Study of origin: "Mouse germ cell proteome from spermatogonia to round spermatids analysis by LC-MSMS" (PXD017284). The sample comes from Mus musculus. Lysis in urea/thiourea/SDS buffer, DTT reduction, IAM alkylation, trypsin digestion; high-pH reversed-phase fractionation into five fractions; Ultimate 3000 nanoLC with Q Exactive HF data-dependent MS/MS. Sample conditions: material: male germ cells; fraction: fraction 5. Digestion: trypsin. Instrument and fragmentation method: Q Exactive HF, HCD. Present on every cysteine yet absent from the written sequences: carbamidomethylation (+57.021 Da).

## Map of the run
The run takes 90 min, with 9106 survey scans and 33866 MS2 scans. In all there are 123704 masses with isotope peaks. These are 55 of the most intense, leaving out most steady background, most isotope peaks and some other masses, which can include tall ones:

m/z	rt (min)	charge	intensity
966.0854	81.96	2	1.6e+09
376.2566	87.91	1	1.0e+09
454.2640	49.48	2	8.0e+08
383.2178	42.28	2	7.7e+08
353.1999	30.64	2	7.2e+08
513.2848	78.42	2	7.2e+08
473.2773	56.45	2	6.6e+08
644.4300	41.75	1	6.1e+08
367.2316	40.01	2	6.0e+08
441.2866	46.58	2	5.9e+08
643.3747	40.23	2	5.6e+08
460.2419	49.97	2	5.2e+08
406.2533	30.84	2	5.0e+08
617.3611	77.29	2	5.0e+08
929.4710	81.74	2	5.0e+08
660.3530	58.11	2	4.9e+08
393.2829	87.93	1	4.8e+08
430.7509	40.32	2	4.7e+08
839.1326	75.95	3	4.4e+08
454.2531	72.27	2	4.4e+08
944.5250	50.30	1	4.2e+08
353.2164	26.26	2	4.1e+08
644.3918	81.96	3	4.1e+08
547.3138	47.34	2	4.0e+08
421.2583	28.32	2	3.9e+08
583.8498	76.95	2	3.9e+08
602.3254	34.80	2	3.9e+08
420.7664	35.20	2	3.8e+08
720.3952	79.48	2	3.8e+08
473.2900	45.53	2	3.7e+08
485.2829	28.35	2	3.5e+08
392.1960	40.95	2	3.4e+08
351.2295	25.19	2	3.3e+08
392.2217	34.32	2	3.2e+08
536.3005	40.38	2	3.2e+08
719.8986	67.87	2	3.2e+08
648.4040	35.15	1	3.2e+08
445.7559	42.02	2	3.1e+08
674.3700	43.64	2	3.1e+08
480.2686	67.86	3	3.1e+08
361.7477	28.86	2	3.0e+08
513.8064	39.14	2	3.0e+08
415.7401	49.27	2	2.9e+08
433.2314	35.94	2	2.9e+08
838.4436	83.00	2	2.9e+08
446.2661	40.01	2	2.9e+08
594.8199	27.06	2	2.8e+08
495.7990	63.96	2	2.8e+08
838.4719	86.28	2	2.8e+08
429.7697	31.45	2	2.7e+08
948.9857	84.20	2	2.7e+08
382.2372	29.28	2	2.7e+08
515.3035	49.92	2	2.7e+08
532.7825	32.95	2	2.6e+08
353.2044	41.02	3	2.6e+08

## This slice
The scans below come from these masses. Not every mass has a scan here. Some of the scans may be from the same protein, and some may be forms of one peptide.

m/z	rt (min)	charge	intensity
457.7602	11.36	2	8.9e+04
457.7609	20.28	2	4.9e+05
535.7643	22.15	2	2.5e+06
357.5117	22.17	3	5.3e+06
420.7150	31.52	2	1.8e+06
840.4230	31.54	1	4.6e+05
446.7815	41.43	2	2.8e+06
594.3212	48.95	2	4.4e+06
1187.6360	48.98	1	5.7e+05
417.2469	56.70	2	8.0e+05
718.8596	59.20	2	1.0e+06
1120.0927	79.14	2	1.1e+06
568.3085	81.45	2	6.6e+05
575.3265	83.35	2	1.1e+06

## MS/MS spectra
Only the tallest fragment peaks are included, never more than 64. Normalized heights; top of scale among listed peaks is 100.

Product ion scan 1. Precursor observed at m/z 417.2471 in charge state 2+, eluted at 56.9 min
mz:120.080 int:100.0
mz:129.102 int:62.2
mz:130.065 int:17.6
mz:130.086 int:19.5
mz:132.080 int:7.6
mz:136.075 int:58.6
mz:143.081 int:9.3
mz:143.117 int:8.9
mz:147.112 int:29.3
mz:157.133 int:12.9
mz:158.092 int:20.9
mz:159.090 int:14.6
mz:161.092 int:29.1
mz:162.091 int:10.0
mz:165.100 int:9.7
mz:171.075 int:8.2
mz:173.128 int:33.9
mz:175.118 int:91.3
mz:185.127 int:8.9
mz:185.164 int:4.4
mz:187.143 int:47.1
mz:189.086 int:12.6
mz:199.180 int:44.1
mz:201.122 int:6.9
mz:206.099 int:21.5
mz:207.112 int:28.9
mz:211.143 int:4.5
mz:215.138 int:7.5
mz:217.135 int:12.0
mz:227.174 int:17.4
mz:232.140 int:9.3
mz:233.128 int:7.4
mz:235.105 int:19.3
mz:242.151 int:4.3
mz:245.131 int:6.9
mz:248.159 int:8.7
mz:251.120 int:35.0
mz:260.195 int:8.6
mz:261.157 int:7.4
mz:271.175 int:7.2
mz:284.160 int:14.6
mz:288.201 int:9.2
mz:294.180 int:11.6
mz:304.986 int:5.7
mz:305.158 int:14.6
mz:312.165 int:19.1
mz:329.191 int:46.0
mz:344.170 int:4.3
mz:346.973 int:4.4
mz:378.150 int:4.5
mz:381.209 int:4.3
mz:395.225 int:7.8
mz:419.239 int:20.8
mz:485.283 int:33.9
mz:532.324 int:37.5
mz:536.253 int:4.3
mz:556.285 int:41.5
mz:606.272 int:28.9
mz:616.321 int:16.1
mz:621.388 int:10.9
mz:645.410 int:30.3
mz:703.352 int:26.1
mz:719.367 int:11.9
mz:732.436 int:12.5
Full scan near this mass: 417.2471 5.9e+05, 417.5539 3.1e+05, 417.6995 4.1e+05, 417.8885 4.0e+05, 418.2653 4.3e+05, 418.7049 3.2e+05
Peak assignments: 175.118 y1, 288.201 y2, 419.239 y3, 532.324 y4, 645.410 y5, 732.436 y6, 189.086 b2, 158.092 y1-NH3, 271.175 y2-NH3, 171.075 b2-H2O, 284.160 b3-H2O, 161.092 a2
Candidate sequences: {"TSLLMLR": "99%"}

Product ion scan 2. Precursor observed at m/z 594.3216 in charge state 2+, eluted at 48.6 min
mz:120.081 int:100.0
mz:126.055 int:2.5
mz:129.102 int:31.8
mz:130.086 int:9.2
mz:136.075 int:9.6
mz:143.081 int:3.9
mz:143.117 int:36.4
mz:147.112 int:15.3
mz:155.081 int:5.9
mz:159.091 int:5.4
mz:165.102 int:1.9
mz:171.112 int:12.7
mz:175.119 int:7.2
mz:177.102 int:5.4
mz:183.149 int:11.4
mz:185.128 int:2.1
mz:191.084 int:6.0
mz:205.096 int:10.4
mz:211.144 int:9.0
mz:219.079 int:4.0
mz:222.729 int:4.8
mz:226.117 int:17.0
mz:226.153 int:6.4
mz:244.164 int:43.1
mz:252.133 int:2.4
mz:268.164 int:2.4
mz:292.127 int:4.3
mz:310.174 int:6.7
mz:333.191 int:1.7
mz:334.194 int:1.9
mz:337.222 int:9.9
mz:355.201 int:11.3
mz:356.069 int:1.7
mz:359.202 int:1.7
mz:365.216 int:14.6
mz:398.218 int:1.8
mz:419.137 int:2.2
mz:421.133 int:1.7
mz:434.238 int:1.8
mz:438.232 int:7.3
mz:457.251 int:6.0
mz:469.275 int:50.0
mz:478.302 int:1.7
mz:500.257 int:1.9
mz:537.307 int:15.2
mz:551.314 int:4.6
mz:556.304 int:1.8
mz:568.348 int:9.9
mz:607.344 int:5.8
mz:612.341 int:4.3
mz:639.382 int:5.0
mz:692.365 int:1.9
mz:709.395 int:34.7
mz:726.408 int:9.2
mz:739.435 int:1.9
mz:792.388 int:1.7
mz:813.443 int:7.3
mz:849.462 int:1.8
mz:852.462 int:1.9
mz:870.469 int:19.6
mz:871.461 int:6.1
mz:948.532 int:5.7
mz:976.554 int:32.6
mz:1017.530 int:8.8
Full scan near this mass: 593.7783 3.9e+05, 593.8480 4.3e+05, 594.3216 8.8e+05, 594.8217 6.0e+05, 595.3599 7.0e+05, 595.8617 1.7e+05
Peak assignments: 147.112 y1, 244.164 y2, 469.275 y4, 568.348 y5, 639.382 y6, 726.408 y7, 813.443 y8, 870.469 y9, 1017.530 y10, 171.112 b2, 129.102 y1-H2O, 130.086 y1-NH3, 226.153 y2-H2O, 355.201 y3-NH3, 551.314 y5-NH3, 398.218 y8-H2O++, 852.462 y9-H2O, 143.117 a2, 177.102 int(FG-CO), 205.096 int(FG), 226.117 int(PQ), 268.164 int(AVP), 292.127 int(FGS), 120.081 immonium F
Candidate sequences: {"GIFGSSAVPQPK": "99%"}

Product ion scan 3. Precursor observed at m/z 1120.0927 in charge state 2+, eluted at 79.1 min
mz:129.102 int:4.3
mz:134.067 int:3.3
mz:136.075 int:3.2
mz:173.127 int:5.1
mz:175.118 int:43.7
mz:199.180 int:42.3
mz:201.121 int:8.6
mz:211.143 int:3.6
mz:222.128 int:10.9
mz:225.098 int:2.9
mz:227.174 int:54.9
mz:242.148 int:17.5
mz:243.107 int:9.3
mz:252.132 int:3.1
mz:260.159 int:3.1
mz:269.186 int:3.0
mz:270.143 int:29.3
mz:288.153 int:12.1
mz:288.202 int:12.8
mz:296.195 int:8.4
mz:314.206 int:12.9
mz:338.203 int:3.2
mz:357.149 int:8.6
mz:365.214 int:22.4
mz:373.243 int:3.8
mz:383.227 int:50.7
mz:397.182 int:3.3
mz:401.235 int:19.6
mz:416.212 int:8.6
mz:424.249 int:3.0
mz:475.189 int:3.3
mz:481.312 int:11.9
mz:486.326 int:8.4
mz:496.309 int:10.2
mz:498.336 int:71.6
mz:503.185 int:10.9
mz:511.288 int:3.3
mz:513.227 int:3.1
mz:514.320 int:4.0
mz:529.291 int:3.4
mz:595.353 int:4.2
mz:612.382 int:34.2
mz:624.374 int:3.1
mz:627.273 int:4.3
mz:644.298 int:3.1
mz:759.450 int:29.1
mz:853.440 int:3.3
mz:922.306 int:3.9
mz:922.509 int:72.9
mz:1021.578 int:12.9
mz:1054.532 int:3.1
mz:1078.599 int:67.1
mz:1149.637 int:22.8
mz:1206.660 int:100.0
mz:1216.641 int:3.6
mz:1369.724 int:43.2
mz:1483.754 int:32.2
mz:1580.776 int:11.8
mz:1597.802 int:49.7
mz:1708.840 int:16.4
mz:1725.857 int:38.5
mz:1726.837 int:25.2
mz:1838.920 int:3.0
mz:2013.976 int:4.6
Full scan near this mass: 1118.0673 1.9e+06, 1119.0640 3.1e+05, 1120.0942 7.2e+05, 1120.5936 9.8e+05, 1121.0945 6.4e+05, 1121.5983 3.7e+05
Peak assignments: 175.118 y1, 288.202 y2, 498.336 y4, 612.382 y5, 759.450 y6, 922.509 y7, 1021.578 y8, 1078.599 y9, 1149.637 y10, 1206.660 y11, 1369.724 y12, 1483.754 y13, 1597.802 y14, 1725.857 y15, 227.174 b2, 314.206 b3, 401.235 b4, 514.320 b5, 1838.920 b17, 481.312 y4-NH3, 595.353 y5-NH3, 1580.776 y14-NH3, 1708.840 y15-NH3, 1054.532 y19-H2O++, 296.195 b3-H2O, 383.227 b4-H2O, 496.309 b5-H2O, 624.374 b6-H2O, 853.440 b8-NH3, 199.180 a2, 373.243 a4, 486.326 a5, 173.127 int(IS-CO), 201.121 int(IS), 211.143 int(PL), 242.148 int(IQ), 243.107 int(QN), 270.143 int(ISS-H2O), 288.153 int(ISS), 357.149 int(QNN), 416.212 int(SSIQ), 136.075 immonium Y
Candidate sequences: {"IISSIQNNYGAGVYFNPLIR": "99%"}

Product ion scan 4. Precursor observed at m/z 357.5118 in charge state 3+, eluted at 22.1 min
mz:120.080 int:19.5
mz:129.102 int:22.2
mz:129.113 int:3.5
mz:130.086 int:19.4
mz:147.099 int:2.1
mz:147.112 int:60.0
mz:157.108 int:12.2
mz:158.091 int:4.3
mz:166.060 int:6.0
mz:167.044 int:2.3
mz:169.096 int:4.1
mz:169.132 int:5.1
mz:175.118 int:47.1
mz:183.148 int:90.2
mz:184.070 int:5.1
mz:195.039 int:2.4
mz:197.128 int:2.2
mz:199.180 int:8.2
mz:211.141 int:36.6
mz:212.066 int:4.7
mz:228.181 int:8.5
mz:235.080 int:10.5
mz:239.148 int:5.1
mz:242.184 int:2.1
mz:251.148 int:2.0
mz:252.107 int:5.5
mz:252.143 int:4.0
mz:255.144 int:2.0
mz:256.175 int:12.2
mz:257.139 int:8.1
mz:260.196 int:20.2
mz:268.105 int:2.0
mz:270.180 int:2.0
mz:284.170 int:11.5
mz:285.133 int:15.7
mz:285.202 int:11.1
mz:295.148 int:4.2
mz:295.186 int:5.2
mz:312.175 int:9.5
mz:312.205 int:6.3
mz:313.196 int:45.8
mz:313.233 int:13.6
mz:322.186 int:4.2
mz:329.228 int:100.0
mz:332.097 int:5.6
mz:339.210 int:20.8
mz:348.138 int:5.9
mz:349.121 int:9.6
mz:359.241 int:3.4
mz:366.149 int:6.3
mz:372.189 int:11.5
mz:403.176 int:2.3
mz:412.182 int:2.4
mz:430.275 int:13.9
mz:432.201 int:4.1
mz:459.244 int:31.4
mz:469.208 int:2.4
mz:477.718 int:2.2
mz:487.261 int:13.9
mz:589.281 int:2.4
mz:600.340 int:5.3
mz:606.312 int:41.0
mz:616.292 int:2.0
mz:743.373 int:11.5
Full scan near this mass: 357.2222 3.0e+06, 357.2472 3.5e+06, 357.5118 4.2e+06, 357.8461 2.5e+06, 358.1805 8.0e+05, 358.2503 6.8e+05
Peak assignments: 175.118 y1, 312.175 y2, 459.244 y3, 606.312 y4, 743.373 y5, 372.189 y5++, 157.108 y1-H2O, 158.091 y1-NH3, 295.148 y2-NH3, 589.281 y4-NH3, 477.718 y7-NH3++, 366.149 int(NNH), 432.201 int(HFF), 120.080 immonium F, 129.113 immonium R
Candidate sequences: {"VNNHFFHR": "99%"}

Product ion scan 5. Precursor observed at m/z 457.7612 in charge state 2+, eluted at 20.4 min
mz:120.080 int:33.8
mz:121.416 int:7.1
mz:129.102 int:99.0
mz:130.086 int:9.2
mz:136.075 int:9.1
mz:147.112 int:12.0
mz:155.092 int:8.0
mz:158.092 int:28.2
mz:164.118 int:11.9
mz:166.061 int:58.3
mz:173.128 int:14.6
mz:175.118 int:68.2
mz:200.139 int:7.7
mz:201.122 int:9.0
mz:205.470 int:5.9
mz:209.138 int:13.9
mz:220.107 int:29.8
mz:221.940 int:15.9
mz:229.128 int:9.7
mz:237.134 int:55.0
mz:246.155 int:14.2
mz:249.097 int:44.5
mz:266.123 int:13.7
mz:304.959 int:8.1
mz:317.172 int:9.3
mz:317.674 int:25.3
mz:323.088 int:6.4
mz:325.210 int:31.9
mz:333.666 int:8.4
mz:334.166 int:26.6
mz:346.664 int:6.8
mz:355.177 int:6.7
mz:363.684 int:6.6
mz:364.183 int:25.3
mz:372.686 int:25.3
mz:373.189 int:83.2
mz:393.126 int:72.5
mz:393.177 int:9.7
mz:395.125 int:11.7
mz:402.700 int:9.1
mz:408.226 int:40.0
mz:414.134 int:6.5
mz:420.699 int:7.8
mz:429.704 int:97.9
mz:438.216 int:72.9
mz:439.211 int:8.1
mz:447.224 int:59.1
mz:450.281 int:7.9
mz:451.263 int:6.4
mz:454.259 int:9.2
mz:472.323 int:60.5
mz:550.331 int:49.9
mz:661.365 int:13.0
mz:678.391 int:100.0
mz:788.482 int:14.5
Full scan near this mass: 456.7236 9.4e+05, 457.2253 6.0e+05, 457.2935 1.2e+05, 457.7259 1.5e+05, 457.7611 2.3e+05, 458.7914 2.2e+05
Peak assignments: 175.118 y1, 451.263 y3, 550.331 y4, 678.391 y5, 408.226 y6++, 237.134 b2, 158.092 y1-NH3, 661.365 y5-NH3, 209.138 a2, 136.075 immonium Y
Candidate sequences: {"VHQVLYR": "90%"}

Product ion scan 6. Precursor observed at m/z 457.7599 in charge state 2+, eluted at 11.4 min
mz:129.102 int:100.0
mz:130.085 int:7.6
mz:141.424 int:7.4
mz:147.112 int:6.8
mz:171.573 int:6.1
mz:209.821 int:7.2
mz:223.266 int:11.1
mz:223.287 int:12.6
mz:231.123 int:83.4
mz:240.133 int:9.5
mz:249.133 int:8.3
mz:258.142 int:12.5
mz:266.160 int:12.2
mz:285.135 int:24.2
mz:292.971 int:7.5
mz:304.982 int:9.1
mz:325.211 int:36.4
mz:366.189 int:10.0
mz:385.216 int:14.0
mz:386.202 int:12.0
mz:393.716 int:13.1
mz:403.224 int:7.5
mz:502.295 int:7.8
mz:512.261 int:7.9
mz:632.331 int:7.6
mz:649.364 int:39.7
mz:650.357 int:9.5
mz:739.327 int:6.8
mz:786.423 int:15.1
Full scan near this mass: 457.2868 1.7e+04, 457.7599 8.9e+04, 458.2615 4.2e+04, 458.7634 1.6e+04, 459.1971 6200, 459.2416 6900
Peak assignments: 147.112 y1, 403.224 y3, 502.295 y4, 649.364 y5, 786.423 y6, 393.716 y6++, 266.160 b2, 129.102 y1-H2O, 130.085 y1-NH3, 258.142 y2-NH3, 385.216 y3-H2O, 386.202 y3-NH3, 632.331 y5-NH3, 249.133 b2-NH3, 512.261 int(HFVQ)
Candidate sequences: {"KHFVQQK": "99%"}

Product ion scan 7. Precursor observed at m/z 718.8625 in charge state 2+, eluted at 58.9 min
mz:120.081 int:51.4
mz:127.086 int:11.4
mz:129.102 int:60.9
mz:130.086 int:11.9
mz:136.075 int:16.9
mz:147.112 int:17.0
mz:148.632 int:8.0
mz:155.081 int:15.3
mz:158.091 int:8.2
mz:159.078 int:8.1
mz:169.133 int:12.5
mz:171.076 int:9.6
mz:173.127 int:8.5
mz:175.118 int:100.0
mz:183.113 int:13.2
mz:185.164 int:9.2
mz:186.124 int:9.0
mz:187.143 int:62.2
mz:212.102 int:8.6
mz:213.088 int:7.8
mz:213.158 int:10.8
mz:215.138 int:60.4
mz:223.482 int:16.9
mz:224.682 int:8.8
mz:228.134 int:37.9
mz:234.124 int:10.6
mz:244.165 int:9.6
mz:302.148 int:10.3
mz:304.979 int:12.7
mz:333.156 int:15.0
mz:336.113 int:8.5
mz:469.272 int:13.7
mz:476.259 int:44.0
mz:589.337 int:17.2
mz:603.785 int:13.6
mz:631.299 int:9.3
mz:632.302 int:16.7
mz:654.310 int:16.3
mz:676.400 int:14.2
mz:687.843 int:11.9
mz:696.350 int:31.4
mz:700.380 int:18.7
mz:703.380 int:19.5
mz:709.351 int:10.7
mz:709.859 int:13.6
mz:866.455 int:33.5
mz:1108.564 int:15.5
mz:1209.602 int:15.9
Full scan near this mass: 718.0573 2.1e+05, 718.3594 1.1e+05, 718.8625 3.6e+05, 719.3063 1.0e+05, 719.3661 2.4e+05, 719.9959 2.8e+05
Peak assignments: 175.118 y1, 476.259 y4, 589.337 y5, 703.380 y6, 866.455 y7, 1108.564 y9, 1209.602 y10, 228.134 b2, 158.091 y1-NH3, 709.859 parent-H2O++, 302.148 int(GPF), 120.081 immonium F, 136.075 immonium Y
Candidate sequences: {"LNTNQYNLGPFR": "99%"}

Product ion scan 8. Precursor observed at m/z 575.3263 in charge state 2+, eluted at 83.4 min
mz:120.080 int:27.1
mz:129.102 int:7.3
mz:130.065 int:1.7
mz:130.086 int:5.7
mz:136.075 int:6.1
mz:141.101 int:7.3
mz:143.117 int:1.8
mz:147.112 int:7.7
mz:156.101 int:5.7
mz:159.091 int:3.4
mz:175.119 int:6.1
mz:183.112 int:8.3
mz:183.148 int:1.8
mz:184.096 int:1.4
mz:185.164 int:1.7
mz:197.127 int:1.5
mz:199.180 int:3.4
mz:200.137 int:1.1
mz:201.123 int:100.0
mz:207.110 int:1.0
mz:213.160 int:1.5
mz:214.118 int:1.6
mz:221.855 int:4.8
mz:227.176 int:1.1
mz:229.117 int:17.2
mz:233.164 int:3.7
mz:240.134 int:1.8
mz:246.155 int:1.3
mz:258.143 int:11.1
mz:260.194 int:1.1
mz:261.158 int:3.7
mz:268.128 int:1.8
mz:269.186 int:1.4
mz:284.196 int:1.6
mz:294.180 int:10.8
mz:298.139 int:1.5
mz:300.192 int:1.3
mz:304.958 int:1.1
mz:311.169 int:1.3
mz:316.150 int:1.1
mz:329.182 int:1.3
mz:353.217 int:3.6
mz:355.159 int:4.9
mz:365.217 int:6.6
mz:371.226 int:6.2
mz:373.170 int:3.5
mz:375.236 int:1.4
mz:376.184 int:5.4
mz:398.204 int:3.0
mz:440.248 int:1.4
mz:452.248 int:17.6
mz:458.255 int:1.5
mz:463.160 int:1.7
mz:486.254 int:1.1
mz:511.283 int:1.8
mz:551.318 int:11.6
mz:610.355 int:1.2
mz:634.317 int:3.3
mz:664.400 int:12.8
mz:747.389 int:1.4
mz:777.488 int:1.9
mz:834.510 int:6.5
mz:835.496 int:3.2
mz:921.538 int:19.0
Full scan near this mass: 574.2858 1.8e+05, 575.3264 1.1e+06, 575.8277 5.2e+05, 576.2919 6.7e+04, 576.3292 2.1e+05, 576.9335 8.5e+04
Peak assignments: 147.112 y1, 294.180 y2, 365.217 y3, 452.248 y4, 551.318 y5, 664.400 y6, 777.488 y7, 834.510 y8, 921.538 y9, 229.117 b2, 316.150 b3, 373.170 b4, 486.254 b5, 129.102 y1-H2O, 130.086 y1-NH3, 298.139 b3-H2O, 355.159 b4-H2O, 201.123 a2, 458.255 a5, 185.164 int(LV-CO), 199.180 int(LL-CO), 213.160 int(LV), 227.176 int(LL), 240.134 int(LSG-H2O), 258.143 int(LSG), 284.196 int(GLL), 300.192 int(LVS), 371.226 int(LSGL), 120.080 immonium F
Candidate sequences: {"DLSGLLVSAFK": "99%"}

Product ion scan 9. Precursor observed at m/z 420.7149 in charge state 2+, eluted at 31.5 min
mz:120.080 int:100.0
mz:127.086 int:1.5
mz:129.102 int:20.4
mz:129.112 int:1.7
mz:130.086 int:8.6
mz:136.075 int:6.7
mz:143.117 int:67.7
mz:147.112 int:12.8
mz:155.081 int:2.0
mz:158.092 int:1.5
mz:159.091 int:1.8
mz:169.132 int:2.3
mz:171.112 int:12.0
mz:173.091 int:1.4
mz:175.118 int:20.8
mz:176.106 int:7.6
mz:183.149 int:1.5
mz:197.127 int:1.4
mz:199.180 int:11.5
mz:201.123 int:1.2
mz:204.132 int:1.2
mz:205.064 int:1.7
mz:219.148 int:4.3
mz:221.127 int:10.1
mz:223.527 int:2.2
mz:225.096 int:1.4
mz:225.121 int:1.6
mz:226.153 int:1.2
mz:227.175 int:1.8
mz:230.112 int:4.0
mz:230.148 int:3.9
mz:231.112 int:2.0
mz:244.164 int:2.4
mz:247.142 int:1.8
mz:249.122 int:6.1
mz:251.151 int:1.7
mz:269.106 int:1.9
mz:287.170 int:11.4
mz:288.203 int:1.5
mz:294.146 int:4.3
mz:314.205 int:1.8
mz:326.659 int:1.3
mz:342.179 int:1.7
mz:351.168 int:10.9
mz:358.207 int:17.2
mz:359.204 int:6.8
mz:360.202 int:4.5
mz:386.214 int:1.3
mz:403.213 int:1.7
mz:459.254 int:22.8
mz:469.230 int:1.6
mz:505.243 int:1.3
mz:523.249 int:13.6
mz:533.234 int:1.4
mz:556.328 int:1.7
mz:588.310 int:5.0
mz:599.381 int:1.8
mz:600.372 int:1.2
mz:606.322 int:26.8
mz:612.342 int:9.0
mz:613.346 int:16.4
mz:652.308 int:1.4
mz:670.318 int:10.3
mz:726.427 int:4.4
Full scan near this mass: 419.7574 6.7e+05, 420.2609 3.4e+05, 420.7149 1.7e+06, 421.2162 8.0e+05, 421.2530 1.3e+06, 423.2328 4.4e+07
Peak assignments: 147.112 y1, 294.146 y2, 351.168 y3, 523.249 y5, 670.318 y6, 171.112 b2, 129.102 y1-H2O, 130.086 y1-NH3, 230.148 y2-CH4SO, 287.170 y3-CH4SO, 358.207 y4-CH4SO, 459.254 y5-CH4SO, 505.243 y5-H2O, 606.322 y6-CH4SO, 652.308 y6-H2O, 326.659 y6-H2O++, 143.117 a2, 155.081 int(TA-H2O), 173.091 int(TA), 205.064 int(GM[Oxidation]), 221.127 int(FT-CO), 230.112 int(TAG), 231.112 int(FT-H2O), 249.122 int(FT), 120.080 immonium F
Candidate sequences: {"GLFTAGM[Oxidation]K": "98%"}

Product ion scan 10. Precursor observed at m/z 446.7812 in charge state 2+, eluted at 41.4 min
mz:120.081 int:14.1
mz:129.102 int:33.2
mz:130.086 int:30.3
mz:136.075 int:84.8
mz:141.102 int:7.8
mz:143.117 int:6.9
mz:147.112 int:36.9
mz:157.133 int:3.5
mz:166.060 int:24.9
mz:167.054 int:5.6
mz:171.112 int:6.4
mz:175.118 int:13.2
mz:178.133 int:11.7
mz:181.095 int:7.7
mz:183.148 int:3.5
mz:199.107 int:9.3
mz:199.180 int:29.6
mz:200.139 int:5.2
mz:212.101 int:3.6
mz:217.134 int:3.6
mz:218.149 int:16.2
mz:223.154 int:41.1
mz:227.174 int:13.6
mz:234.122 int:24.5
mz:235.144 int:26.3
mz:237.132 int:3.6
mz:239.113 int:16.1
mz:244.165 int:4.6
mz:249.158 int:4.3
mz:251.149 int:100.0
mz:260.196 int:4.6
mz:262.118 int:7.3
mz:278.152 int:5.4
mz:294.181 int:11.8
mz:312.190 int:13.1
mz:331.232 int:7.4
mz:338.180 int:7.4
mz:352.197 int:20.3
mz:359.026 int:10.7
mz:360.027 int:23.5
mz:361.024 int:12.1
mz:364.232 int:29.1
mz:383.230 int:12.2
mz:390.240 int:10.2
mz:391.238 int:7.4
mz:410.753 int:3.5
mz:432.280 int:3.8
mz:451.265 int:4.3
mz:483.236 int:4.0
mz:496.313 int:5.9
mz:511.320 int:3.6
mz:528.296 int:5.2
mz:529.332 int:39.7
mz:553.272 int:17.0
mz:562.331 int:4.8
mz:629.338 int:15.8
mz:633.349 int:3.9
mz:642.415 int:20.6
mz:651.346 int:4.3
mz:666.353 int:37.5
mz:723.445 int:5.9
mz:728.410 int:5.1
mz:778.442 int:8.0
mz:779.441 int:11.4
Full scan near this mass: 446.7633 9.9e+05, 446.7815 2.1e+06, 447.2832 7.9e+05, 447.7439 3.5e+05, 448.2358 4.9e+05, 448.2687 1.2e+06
Peak assignments: 147.112 y1, 218.149 y2, 331.232 y3, 432.280 y4, 529.332 y5, 642.415 y6, 390.240 y7++, 251.149 b2, 364.232 b3, 562.331 b5, 129.102 y1-H2O, 130.086 y1-NH3, 200.139 y2-H2O, 511.320 y5-H2O, 223.154 a2, 294.181 int(IPT-H2O), 312.190 int(IPT), 383.230 int(PTIA)
Candidate sequences: {"LHIPTIAK": "99%"}

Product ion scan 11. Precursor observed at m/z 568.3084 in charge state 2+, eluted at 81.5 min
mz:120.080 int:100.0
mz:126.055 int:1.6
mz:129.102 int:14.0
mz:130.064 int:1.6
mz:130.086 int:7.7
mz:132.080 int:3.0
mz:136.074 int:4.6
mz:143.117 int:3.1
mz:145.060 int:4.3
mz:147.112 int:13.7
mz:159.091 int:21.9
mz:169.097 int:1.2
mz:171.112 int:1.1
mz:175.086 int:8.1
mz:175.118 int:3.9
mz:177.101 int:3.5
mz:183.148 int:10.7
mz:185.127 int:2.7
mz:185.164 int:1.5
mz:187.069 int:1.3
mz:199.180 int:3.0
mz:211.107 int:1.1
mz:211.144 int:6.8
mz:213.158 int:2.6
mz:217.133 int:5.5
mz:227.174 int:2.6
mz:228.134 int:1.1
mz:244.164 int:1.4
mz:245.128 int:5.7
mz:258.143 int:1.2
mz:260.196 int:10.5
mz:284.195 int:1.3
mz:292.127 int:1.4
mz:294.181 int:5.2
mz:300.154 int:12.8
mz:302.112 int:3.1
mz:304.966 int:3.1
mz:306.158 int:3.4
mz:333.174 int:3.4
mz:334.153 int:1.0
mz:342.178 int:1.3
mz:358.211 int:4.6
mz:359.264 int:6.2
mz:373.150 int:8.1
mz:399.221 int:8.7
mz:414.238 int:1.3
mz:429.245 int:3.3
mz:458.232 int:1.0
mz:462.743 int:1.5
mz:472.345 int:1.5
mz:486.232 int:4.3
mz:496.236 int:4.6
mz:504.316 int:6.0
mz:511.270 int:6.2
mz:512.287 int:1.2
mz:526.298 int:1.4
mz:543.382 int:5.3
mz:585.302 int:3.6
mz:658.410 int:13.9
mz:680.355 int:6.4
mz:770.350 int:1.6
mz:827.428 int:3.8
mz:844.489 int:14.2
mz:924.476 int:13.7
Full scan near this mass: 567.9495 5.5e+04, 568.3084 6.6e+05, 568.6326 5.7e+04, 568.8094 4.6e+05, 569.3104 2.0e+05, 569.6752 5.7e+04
Peak assignments: 147.112 y1, 260.196 y2, 359.264 y3, 472.345 y4, 543.382 y5, 658.410 y6, 844.489 y7, 145.060 b2, 292.127 b3, 129.102 y1-H2O, 130.086 y1-NH3, 414.238 y7-NH3++, 185.127 int(AL), 185.164 int(LV-CO), 187.069 int(DA), 213.158 int(LV), 284.195 int(ALV), 300.154 int(DAL), 302.112 int(WD), 306.158 int(FW-CO), 334.153 int(FW), 373.150 int(WDA), 399.221 int(DALV), 486.232 int(WDAL), 120.080 immonium F, 159.091 immonium W
Candidate sequences: {"SGFWDALVLK": "99%"}

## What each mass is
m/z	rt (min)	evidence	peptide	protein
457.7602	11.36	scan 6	KHFVQQK	Pip4k2c
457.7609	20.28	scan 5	VHQVLYR	Tst
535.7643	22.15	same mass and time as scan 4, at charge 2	VNNHFFHR	Pip4k2c
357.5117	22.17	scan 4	VNNHFFHR	Pip4k2c
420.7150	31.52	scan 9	GLFTAGM[Oxidation]K	Tamm41
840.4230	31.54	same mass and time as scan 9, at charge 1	GLFTAGM[Oxidation]K	Tamm41
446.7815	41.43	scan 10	LHIPTIAK	Mastl
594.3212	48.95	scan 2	GIFGSSAVPQPK	Kdm1a
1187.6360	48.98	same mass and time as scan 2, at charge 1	GIFGSSAVPQPK	Kdm1a
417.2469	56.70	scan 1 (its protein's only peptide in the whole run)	TSLLMLR	Ell3 (rests on one peptide)
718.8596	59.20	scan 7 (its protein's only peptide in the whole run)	LNTNQYNLGPFR	Fnip2 (rests on one peptide)
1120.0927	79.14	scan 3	IISSIQNNYGAGVYFNPLIR	Tamm41
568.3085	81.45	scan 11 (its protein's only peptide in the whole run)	SGFWDALVLK	Tdrp (rests on one peptide)
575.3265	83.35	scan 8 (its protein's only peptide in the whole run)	DLSGLLVSAFK	Lyst (rests on one peptide)

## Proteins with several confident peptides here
- Scans 3 and 9: 2 peptides of Phosphatidate cytidylyltransferase, mitochondrial (Tamm41, Q3TUH1). These scans cover residues 83-102 and 308-315 of its 337 residues.
- Scans 4 and 6: 2 peptides of Phosphatidylinositol 5-phosphate 4-kinase type-2 gamma (Pip4k2c, Q91XU3). These scans cover residues 31-37 and 84-91 of its 421 residues.